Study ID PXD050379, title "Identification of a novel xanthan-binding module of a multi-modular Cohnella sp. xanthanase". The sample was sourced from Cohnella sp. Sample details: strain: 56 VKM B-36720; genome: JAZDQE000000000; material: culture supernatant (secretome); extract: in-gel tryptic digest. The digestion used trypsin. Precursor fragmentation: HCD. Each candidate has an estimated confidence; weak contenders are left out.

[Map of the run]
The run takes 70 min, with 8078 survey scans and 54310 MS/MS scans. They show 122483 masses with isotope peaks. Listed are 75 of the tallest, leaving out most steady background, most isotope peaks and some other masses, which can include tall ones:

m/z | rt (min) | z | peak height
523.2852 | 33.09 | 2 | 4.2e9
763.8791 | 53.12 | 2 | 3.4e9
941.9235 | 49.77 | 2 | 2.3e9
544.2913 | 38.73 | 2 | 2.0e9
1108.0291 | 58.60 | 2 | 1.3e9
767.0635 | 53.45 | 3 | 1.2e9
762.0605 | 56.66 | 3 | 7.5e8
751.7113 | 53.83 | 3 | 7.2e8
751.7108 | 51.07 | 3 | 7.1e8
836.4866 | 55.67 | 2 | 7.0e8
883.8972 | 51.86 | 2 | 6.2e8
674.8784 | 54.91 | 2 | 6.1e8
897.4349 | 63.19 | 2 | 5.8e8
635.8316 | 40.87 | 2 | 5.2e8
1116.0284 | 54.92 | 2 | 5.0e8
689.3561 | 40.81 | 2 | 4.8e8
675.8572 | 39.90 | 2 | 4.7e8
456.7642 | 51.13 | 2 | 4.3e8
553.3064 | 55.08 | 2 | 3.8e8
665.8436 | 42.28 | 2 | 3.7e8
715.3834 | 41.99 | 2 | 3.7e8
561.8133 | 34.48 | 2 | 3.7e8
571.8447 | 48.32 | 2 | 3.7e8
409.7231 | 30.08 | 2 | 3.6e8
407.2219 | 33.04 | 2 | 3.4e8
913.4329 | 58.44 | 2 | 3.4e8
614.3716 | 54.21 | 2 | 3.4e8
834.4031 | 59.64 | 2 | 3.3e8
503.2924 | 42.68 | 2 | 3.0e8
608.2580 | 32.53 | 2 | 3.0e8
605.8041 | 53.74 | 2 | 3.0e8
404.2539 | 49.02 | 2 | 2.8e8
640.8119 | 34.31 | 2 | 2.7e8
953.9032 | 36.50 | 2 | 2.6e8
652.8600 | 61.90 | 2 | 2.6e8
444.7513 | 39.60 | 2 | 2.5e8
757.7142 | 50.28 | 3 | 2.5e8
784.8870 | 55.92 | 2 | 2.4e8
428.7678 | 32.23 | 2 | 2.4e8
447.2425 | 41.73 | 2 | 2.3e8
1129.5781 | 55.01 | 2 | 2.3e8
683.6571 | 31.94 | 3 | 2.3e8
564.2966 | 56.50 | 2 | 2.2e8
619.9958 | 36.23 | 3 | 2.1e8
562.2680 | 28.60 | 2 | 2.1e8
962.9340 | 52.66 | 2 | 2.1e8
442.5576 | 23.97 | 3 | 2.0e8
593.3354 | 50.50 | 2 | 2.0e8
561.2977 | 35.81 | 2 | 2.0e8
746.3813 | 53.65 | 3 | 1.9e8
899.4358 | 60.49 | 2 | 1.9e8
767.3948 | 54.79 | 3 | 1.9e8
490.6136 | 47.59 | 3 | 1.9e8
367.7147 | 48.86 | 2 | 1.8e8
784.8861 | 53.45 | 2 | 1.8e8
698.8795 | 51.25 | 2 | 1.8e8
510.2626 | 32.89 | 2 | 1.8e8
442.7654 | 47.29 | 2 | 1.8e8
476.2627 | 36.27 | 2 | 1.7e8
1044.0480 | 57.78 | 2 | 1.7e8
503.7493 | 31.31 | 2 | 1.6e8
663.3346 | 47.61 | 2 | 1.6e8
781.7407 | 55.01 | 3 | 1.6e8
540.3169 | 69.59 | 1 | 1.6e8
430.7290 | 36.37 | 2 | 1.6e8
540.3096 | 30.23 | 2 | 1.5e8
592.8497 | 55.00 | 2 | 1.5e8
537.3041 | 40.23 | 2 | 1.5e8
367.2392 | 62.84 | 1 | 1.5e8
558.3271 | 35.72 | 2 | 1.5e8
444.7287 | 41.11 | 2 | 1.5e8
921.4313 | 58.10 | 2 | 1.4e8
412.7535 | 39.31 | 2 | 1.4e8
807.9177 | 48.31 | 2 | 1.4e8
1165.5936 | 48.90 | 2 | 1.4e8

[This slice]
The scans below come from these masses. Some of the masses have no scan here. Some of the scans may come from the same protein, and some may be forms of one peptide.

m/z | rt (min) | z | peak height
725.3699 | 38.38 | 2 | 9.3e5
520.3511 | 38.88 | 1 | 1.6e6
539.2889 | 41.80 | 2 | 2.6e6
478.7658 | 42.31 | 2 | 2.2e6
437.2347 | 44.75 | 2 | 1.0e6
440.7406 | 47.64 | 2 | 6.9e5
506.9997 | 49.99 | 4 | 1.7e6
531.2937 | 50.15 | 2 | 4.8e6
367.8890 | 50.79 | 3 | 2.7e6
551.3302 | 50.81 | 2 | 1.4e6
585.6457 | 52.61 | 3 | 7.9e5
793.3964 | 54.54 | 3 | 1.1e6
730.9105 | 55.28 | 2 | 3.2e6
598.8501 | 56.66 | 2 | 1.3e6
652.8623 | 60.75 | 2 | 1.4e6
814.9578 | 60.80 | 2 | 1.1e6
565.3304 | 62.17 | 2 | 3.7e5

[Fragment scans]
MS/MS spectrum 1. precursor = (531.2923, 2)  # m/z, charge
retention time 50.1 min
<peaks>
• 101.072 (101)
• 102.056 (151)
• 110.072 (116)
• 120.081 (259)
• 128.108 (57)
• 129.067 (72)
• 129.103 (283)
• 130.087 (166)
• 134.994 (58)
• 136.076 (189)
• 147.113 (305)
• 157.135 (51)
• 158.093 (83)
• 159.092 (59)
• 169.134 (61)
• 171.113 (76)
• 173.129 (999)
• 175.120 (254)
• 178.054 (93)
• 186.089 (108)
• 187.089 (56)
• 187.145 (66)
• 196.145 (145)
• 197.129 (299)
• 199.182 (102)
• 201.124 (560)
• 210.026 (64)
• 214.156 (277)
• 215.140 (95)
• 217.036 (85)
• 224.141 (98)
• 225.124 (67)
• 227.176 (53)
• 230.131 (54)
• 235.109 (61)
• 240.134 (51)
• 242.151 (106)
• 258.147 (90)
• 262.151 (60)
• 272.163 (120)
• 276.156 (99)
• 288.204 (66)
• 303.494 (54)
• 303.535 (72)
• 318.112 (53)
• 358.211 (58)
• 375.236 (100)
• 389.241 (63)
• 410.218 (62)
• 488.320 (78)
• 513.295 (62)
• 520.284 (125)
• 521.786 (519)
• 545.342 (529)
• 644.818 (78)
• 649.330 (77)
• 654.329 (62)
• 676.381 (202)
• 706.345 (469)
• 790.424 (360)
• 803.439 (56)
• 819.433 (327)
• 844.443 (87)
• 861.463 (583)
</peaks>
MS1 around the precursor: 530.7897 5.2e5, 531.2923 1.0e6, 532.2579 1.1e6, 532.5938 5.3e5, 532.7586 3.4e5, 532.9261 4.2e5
First choice: SLANMGLLSR, 0.99
Ion assignments:
ion	m/z
y1 +R	175.12
y2 +S	262.15
y3 +L	375.24
y4 +L	488.32
y5 +G	545.34
y6 +M	676.38
y7 +N	790.42
y8 +A	861.46
b2 +SL	201.12
b3 +A	272.16
y1-NH3	158.09
y3-NH3	358.21
y8-NH3	844.44
a2	173.13

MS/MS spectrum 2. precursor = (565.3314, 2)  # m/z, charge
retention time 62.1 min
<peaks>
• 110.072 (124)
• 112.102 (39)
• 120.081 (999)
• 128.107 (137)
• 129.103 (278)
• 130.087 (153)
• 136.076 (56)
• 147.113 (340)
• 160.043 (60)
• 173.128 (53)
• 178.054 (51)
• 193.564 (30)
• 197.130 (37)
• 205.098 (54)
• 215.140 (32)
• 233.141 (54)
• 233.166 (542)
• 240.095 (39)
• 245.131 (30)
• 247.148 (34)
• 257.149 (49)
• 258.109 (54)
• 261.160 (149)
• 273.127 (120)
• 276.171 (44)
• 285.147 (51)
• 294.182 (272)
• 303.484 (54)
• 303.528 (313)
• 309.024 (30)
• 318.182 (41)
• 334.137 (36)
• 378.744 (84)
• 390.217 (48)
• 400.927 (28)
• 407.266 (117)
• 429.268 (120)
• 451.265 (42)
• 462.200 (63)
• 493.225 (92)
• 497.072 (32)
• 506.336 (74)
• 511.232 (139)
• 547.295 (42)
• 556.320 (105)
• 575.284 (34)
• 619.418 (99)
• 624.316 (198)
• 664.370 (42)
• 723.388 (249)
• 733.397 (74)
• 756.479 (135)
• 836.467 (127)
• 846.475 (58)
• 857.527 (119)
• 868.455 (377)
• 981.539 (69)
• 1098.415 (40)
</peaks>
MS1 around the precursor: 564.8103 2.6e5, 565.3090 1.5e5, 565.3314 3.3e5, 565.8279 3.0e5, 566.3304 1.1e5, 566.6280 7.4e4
First choice: (+27.99)-MLTHIVLFK, 0.90
Ion assignments:
ion	m/z
y1 +K	147.11
y2 +F	294.18
y3 +L	407.27
y4 +V	506.34
y5 +I	619.42
y6 +H	756.48
y6^2	378.74
y7 +T	857.53
y7^2	429.27
b1 +(+27.99)-M	160.04
b2 +L	273.13
b4 +TH	511.23
b5 +I	624.32
b6 +V	723.39
b7 +L	836.47
y1-H2O	129.10
y1-NH3	130.09
y2-H2O	276.17
b4-H2O	493.23
a2	245.13
precursor-H2O^2	556.32
LT-H2O internal	197.13
LT internal	215.14
LF-CO internal	233.17
LF internal	261.16
THIV internal	451.27
imm H	110.07
imm F	120.08

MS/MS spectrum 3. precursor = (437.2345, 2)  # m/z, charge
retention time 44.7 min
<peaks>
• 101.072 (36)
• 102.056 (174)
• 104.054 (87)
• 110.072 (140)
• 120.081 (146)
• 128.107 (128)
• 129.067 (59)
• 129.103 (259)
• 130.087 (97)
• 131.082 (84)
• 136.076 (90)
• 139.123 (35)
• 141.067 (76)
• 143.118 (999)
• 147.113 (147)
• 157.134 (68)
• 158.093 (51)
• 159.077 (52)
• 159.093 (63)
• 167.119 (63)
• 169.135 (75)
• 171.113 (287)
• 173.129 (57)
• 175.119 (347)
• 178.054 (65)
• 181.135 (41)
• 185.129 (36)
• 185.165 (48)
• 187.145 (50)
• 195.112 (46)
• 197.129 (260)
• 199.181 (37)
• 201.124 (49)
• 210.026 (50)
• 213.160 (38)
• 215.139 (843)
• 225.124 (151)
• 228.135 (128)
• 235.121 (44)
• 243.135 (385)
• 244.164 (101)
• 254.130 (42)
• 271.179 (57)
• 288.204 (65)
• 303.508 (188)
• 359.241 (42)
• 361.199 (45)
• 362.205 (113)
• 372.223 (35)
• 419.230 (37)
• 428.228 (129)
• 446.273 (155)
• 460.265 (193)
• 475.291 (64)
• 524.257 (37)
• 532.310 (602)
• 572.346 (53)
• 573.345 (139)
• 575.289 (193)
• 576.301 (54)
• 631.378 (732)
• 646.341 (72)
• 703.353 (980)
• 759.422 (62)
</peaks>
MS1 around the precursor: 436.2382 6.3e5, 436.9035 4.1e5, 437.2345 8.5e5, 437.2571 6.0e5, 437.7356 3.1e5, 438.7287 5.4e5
First choice: GLGADVWR, 0.90
Ion assignments:
ion	m/z
y1 +R	175.12
y2 +W	361.20
y3 +V	460.27
y4 +D	575.29
y6 +GA	703.35
b2 +GL	171.11
b3 +G	228.14
y1-NH3	158.09
a2	143.12
precursor-H2O^2	428.23
imm W	159.09

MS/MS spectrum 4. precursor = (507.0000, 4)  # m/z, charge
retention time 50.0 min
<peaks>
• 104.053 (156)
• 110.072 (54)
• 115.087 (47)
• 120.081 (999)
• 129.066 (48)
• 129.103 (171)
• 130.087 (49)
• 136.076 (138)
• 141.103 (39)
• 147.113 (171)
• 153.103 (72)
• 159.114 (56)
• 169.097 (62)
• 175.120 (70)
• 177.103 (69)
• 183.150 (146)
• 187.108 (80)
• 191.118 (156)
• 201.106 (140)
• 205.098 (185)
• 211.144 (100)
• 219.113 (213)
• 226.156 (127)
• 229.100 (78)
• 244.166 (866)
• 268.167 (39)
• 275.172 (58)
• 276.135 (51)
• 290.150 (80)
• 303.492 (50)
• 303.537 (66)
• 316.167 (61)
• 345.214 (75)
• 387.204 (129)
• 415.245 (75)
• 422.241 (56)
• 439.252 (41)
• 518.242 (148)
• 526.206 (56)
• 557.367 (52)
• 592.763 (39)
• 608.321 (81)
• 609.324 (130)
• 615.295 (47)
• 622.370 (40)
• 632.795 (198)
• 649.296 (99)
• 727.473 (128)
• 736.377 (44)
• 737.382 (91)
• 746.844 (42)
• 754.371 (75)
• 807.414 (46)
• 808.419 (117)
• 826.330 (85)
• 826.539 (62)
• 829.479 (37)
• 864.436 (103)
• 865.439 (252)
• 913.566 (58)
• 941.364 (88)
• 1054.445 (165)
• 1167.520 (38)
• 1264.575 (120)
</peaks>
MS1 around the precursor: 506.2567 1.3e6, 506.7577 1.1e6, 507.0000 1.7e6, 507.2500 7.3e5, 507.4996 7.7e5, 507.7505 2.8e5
First choice: FAAPMPIIDYHC(+57.02)HLDPK, 0.99
Ion assignments:
ion	m/z
y1 +K	147.11
y2 +P	244.17
y5 +HLD	609.32
y9^2	592.76
y10^2 +I	649.30
y12^2 +PI	754.37
b2 +FA	219.11
b3 +A	290.15
b4 +P	387.20
b5 +M	518.24
b6 +P	615.30
y1-H2O	129.10
y1-NH3	130.09
y2-H2O	226.16
b2-H2O	201.11
a2	191.12
AP-CO internal	141.10
AP internal	169.10
PI-CO internal	183.15
PI internal	211.14
PM internal	229.10
PIID internal	439.25
C(+57.02)HLD internal	526.21
imm M	104.05
imm H	110.07
imm F	120.08
imm Y	136.08

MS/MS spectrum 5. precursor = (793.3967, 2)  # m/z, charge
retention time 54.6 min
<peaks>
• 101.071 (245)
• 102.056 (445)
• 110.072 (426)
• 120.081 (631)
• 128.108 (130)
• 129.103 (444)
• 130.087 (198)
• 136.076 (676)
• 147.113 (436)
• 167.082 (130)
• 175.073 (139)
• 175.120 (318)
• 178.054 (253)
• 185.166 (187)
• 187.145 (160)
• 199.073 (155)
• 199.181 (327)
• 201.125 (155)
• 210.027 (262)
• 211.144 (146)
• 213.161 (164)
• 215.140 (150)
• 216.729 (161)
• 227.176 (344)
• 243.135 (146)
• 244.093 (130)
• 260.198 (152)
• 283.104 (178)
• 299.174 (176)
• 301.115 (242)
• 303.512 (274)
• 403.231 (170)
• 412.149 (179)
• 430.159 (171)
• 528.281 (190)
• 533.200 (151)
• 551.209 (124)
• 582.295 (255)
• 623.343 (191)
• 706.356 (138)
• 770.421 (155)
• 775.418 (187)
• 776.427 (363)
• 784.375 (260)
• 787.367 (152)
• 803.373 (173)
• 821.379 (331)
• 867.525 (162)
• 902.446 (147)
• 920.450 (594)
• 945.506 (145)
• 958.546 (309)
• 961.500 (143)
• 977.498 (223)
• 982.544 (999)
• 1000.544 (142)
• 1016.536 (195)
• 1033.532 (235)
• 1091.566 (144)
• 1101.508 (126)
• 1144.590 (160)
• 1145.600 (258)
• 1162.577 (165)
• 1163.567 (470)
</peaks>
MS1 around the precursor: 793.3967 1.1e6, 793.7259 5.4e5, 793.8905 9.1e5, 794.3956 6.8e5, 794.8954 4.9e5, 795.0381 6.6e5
First choice: unidentified

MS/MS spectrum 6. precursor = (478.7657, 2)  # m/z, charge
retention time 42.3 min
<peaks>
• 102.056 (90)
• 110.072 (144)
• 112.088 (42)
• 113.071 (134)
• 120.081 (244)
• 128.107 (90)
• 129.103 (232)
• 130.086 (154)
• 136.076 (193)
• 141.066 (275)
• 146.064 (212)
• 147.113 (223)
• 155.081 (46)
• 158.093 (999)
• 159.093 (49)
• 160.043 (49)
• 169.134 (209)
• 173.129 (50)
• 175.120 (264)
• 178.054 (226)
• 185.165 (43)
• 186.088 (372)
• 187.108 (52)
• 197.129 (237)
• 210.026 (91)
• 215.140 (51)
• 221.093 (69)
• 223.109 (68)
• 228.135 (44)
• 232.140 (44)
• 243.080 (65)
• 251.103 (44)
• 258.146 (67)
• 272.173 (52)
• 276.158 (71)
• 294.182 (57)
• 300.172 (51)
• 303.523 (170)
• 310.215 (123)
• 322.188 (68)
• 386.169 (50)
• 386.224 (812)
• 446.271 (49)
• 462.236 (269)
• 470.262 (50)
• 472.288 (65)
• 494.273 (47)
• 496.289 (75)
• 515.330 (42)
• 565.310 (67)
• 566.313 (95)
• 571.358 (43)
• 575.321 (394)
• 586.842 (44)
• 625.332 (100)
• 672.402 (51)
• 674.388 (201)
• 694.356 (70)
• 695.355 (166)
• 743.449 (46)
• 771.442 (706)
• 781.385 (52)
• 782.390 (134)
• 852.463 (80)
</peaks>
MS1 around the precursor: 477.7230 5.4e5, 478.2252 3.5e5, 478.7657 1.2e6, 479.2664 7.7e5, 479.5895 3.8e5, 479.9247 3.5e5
First choice: NAPVIWEK, 0.99
Ion assignments:
ion	m/z
y1 +K	147.11
y2 +E	276.16
y3 +W	462.24
y4 +I	575.32
y5 +V	674.39
y6 +P	771.44
y6^2	386.22
b2 +NA	186.09
y1-H2O	129.10
y1-NH3	130.09
y2-H2O	258.15
a2	158.09
PV-CO internal	169.13
PV internal	197.13
IW internal	300.17
PVI internal	310.22
PVIWE internal	625.33
imm E	102.06
imm W	159.09

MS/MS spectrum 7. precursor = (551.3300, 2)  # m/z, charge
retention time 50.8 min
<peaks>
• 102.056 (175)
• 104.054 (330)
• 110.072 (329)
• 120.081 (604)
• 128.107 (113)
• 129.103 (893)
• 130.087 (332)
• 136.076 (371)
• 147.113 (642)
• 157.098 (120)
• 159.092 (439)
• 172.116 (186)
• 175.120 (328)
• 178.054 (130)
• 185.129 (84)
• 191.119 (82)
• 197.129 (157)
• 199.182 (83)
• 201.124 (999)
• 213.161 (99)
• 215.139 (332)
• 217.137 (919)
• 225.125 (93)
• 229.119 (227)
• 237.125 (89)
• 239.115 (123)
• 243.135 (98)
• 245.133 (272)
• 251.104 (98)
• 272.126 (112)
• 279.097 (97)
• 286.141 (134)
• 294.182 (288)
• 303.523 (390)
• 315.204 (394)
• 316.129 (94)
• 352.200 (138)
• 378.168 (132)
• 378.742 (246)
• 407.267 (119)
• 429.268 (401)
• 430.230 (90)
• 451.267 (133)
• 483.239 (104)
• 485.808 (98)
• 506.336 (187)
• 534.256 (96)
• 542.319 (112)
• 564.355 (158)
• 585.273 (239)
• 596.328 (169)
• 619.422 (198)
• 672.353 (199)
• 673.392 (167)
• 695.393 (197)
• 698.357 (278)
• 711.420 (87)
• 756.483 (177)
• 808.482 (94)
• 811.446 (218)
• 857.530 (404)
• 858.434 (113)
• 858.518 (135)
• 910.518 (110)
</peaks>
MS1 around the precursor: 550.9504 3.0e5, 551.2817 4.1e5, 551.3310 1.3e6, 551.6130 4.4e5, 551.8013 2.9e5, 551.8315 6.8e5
Against scan 2, this peptide measures about 28.00 Da lighter. The peaks in common include scan 2's y2, y3, y4, y5, y6, y6^2, y7 and y7^2. Shifted by that mass: that scan's b4 to 483.24, b5 to 596.33, b6 to 695.39, b7 to 808.48.
First choice: MLTHIVLFK, 0.99
Ion assignments:
ion	m/z
y1 +K	147.11
y2 +F	294.18
y3 +L	407.27
y4 +V	506.34
y5 +I	619.42
y6 +H	756.48
y6^2	378.74
y7 +T	857.53
y7^2	429.27
y8^2 +L	485.81
b2 +ML	245.13
b4 +TH	483.24
b5 +I	596.33
b6 +V	695.39
b7 +L	808.48
y1-H2O	129.10
y1-NH3	130.09
a2	217.14
precursor-H2O^2	542.32
LT-H2O internal	197.13
IV internal	213.16
LT internal	215.14
TH internal	239.12
LTH internal	352.20
THIV internal	451.27
imm M	104.05
imm H	110.07
imm F	120.08

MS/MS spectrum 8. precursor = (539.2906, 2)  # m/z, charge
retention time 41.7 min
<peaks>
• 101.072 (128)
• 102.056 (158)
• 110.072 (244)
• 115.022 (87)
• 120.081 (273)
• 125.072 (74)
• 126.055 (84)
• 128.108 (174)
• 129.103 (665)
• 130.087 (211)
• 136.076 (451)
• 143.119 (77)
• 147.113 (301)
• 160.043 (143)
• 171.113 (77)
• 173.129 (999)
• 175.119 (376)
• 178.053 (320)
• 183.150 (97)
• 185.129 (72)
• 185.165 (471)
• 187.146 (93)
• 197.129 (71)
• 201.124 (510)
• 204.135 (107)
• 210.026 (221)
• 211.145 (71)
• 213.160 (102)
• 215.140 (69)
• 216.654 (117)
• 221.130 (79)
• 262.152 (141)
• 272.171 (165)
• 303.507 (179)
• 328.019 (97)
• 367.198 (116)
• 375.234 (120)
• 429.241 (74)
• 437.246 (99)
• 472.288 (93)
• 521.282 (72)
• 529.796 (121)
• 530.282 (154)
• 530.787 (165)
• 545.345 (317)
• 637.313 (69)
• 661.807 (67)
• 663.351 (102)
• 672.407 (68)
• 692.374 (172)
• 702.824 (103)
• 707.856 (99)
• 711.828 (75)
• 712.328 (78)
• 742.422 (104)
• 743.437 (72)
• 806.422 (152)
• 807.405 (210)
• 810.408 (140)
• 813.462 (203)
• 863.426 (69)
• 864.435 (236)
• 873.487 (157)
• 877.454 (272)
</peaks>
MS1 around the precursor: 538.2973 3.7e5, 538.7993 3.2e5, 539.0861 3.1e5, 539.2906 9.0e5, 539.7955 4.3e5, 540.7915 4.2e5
Relative to scan 1, the neutral mass is about 16.00 Da heavier. Recurring here: scan 1's b2, y1, y2, y3 and y5. Moved by the same mass: that scan's y6 to 692.37, y7 to 806.42, y8 to 877.45.
First choice: SLANM(+15.99)GLLSR, 0.99
Ion assignments:
ion	m/z
y1 +R	175.12
y2 +S	262.15
y3 +L	375.23
y5 +GL	545.35
y6 +M(+15.99)	692.37
y7 +N	806.42
y8 +A	877.45
b2 +SL	201.12
y7-CH4SO	742.42
y8-CH4SO	813.46
a2	173.13
precursor-H2O^2	530.28
precursor-H2O^2 M+1	530.79

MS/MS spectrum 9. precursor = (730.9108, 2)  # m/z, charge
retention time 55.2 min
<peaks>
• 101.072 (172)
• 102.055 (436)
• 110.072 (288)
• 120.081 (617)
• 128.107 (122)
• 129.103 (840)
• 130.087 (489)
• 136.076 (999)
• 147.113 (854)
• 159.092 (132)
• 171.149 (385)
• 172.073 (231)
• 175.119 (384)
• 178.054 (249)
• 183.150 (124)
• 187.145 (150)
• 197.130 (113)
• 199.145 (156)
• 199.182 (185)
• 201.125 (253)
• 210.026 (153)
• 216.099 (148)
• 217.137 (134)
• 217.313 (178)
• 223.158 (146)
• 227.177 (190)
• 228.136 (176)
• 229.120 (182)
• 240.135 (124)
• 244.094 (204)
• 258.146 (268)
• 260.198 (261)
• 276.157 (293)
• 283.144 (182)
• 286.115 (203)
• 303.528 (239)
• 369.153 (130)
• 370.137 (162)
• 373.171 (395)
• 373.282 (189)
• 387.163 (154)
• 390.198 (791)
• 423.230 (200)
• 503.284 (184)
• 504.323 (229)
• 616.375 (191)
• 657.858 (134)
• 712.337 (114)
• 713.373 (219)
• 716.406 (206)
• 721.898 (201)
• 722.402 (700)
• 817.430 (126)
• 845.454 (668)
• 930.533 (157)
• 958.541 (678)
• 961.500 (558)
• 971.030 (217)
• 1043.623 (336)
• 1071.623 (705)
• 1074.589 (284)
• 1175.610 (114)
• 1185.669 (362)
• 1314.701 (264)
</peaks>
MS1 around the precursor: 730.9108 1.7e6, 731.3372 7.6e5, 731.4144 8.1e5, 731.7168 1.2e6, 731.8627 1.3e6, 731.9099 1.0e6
First choice: none found

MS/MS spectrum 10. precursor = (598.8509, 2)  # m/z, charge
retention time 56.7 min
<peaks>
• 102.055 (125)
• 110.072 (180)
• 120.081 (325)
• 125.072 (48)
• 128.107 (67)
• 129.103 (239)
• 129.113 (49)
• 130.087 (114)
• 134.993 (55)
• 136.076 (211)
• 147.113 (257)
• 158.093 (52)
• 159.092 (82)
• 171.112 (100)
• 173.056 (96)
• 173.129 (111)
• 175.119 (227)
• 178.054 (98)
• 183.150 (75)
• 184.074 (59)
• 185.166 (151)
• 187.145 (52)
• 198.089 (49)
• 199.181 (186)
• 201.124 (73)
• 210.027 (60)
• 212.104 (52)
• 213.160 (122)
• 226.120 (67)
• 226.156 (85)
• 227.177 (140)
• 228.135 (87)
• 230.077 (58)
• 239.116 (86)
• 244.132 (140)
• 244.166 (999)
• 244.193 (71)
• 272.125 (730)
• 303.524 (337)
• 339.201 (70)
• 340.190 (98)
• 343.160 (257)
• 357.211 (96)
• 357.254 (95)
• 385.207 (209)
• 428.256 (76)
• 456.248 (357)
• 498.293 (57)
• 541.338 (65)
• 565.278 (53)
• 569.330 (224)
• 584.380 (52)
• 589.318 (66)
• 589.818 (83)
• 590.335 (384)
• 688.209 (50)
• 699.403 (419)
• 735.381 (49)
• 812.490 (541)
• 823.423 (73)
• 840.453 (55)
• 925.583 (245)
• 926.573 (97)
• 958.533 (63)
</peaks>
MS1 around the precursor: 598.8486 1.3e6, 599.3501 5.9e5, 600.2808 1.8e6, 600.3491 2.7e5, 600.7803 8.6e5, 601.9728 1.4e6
First choice: GDVLIDNIIPK, 0.99
Ion assignments:
ion	m/z
y1 +K	147.11
y2 +P	244.17
y3 +I	357.25
y5 +NI	584.38
y6 +D	699.40
y7 +I	812.49
y8 +L	925.58
b2 +GD	173.06
b3 +V	272.13
b4 +L	385.21
b5 +I	498.29
b8 +DNI	840.45
y1-H2O	129.10
y1-NH3	130.09
y2-H2O	226.16
b8-NH3	823.42
a3	244.13
precursor-NH3^2	590.34
VL-CO internal	185.17
LI-CO internal	199.18
VL internal	213.16
LI internal	227.18
NI internal	228.14
DN internal	230.08
IDN internal	343.16
LIDN internal	456.25

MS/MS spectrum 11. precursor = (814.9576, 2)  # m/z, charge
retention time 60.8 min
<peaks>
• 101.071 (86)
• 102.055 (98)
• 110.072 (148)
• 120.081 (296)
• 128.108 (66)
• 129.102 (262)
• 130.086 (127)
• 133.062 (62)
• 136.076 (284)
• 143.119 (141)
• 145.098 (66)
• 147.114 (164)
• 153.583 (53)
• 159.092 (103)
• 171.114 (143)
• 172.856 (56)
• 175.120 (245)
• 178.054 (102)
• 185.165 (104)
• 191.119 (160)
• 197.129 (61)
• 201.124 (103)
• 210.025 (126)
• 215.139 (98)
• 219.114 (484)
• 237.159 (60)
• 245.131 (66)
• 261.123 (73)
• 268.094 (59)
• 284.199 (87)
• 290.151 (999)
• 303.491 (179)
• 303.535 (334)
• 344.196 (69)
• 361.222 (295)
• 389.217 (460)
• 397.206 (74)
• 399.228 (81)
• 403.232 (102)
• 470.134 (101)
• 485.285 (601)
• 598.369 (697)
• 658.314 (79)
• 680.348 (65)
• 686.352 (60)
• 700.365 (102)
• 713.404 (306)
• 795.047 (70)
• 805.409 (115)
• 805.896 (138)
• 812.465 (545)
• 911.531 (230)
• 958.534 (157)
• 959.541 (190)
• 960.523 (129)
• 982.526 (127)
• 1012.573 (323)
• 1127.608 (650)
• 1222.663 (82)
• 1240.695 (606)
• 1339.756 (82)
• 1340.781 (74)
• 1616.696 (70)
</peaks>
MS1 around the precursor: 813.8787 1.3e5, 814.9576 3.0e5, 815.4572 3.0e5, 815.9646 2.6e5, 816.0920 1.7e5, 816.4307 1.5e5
First choice: AFAVIDTVVDLPNVR, 0.99
Ion assignments:
ion	m/z
y1 +R	175.12
y4 +PNV	485.29
y5 +L	598.37
y6 +D	713.40
y7 +V	812.47
y8 +V	911.53
y9 +T	1012.57
y10 +D	1127.61
y11 +I	1240.70
y12 +V	1339.76
b2 +AF	219.11
b3 +A	290.15
b4 +V	389.22
b7-H2O	700.37
a2	191.12
a4	361.22
AV-CO internal	143.12
AV internal	171.11
TV internal	201.12
AVI internal	284.20
AVID internal	399.23
imm F	120.08

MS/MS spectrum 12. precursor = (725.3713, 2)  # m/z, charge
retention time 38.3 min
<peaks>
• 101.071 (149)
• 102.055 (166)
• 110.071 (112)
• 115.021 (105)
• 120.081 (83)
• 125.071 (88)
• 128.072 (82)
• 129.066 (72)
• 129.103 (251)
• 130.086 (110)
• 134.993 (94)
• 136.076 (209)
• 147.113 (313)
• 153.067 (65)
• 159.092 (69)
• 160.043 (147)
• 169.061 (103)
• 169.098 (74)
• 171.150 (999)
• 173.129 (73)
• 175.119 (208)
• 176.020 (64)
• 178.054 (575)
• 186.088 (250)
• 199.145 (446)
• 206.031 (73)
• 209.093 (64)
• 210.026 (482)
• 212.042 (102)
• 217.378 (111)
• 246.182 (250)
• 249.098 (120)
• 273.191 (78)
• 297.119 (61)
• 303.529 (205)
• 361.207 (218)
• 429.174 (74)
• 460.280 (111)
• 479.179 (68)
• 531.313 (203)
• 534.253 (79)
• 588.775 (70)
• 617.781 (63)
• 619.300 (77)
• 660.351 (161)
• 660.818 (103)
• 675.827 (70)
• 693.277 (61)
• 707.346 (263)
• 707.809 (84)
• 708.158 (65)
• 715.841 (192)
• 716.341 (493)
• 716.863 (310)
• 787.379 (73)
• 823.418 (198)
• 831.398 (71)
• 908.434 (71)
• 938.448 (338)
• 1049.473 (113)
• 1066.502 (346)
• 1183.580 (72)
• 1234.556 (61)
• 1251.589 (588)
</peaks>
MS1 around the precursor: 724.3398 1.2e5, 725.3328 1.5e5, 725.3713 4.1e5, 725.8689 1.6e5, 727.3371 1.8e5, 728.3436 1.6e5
First choice: VVGQQDYEAVDVK, 0.99
Ion assignments:
ion	m/z
y1 +K	147.11
y2 +V	246.18
y3 +D	361.21
y4 +V	460.28
y5 +A	531.31
y6 +E	660.35
y7 +Y	823.42
y8 +D	938.45
y9 +Q	1066.50
y11 +GQ	1251.59
y12^2 +V	675.83
b2 +VV	199.15
y1-H2O	129.10
y1-NH3	130.09
y9-NH3	1049.47
y10-H2O^2	588.78
y11-NH3	1234.56
y11-NH3^2	617.78
a2	171.15
precursor-NH3^2	716.86
GQ internal	186.09
GQQD internal	429.17
DYEA internal	479.18
imm Q	101.07
imm E	102.06
imm Y	136.08

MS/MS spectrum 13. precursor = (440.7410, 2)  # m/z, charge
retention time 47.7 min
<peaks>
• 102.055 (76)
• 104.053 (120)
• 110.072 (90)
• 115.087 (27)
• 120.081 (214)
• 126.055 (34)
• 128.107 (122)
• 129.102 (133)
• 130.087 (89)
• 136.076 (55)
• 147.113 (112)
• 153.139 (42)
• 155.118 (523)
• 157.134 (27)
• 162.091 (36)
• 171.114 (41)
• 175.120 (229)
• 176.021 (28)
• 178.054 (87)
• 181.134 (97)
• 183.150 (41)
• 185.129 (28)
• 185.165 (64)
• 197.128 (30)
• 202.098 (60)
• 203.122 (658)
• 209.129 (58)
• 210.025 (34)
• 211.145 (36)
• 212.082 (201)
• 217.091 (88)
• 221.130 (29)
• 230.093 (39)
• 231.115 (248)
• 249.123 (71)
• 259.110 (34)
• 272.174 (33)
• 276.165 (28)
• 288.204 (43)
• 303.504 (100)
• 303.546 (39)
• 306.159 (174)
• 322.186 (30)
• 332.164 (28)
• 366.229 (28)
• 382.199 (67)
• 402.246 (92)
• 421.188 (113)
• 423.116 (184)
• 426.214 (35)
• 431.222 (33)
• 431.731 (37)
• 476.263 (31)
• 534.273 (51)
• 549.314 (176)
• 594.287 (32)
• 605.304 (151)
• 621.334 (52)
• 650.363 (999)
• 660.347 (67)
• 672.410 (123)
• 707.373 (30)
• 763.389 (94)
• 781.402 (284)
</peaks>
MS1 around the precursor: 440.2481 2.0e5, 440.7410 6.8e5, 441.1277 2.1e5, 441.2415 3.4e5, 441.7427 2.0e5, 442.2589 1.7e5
First choice: VMTFNLR, 0.99
Ion assignments:
ion	m/z
y1 +R	175.12
y2 +L	288.20
y3 +N	402.25
y4 +F	549.31
y5 +T	650.36
y6 +M	781.40
b2 +VM	231.12
b3 +T	332.16
y6-H2O	763.39
y6-H2O^2	382.20
a2	203.12
precursor-H2O^2	431.73
TF-CO internal	221.13
TF internal	249.12
imm M	104.05
imm F	120.08

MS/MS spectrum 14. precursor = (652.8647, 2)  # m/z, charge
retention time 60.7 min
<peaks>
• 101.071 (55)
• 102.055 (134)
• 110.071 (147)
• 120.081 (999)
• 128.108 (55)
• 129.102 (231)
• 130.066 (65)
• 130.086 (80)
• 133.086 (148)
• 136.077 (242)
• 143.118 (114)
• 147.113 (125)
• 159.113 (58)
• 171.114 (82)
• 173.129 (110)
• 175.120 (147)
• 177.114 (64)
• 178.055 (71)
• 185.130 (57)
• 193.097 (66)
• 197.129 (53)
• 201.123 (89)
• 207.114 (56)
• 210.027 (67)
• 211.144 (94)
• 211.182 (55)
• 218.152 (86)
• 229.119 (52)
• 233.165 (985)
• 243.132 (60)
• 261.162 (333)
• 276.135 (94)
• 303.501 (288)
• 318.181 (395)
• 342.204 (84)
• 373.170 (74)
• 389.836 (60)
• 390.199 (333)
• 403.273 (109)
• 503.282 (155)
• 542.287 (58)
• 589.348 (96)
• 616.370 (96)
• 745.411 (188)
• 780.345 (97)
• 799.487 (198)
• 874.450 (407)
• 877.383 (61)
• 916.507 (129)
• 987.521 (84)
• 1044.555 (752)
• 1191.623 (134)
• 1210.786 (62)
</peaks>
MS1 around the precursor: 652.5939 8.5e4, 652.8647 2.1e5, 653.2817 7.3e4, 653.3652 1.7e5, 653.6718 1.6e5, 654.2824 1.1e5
First choice: no reliable match

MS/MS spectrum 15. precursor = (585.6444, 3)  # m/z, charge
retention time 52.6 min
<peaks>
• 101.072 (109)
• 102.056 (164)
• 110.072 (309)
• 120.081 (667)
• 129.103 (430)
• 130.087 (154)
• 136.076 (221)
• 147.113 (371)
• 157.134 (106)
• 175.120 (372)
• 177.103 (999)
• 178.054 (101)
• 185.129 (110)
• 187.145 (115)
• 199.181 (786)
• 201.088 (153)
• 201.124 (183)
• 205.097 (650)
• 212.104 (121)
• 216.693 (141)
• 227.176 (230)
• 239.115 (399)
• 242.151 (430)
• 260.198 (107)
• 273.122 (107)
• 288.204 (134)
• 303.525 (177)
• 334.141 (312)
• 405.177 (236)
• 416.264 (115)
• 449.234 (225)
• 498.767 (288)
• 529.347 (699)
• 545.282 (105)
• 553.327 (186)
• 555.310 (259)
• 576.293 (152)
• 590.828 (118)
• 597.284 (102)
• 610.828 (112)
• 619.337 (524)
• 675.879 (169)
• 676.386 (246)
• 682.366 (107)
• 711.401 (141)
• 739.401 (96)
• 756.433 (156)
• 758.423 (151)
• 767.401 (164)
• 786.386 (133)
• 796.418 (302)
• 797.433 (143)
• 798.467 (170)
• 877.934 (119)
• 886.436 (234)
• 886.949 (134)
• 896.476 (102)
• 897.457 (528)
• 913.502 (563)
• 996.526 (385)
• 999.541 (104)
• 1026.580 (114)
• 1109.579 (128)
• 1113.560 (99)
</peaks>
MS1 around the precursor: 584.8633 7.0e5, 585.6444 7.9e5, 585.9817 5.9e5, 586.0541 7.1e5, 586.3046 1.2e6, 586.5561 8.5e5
First choice: GFEALGAIVTNEHGAIR, 0.99
Ion assignments:
ion	m/z
y1 +R	175.12
y2 +I	288.20
y4 +GA	416.26
y5 +H	553.33
y6 +E	682.37
y7 +N	796.42
y8 +T	897.46
y8^2	449.23
y9 +V	996.53
y9^2	498.77
y10^2 +I	555.31
y11^2 +A	590.83
y12^2 +G	619.34
y13^2 +L	675.88
y14^2 +A	711.40
b2 +GF	205.10
b3 +E	334.14
b4 +A	405.18
y12-NH3^2	610.83
y15-NH3^2	767.40
a2	177.10
AL-CO internal	157.13
AL internal	185.13
EA internal	201.09
VT internal	201.12
ALG internal	242.15
imm E	102.06
imm H	110.07
imm F	120.08
y13^2 M+1	676.39

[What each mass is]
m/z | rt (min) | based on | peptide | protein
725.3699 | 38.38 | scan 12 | VVGQQDYEAVDVK | murA
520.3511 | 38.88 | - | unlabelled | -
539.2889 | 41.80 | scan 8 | SLANM(+15.99)GLLSR | uxaC
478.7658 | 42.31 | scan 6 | NAPVIWEK | uxaC
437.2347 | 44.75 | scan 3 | GLGADVWR | murA
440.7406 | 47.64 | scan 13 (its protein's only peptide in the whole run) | VMTFNLR | Endonuclease/exonuclease/phosphatase family protein (A0ABT6TSP7) (rests on one peptide)
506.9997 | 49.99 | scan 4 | FAAPMPIIDYHC(+57.02)HLDPK | uxaC
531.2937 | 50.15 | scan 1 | SLANMGLLSR | uxaC
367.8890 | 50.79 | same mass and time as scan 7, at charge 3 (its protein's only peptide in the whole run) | MLTHIVLFK | Dabb family protein (A0ABT6TLU5) (rests on one peptide)
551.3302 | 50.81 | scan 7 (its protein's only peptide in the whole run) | MLTHIVLFK | Dabb family protein (A0ABT6TLU5) (rests on one peptide)
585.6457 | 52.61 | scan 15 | GFEALGAIVTNEHGAIR | murA
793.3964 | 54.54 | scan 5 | unlabelled | -
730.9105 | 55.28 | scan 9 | unlabelled | -
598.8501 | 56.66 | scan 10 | GDVLIDNIIPK | murA
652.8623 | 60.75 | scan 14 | unlabelled | -
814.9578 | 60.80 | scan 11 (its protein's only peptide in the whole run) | AFAVIDTVVDLPNVR | BMP family protein (A0ABT6TQX9) (rests on one peptide)
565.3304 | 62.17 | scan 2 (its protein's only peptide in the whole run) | (+27.99)-MLTHIVLFK | Dabb family protein (A0ABT6TLU5) (rests on one peptide)

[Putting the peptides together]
- Scans 1, 4, 6 and 8: 3 peptides of Uronate isomerase (uxaC, A0ABT6TUR9, Cohnella hashimotonis). These scans cover residues 23-39, 124-131 and 397-406 of its 484 residues.
- Scans 3, 10, 12 and 15: 4 peptides of UDP-N-acetylglucosamine 1-carboxyvinyltransferase (murA, A0ABT6TPT7, Cohnella hashimotonis). These scans cover residues 129-145, 247-257, 282-294 and 407-414 of its 416 residues.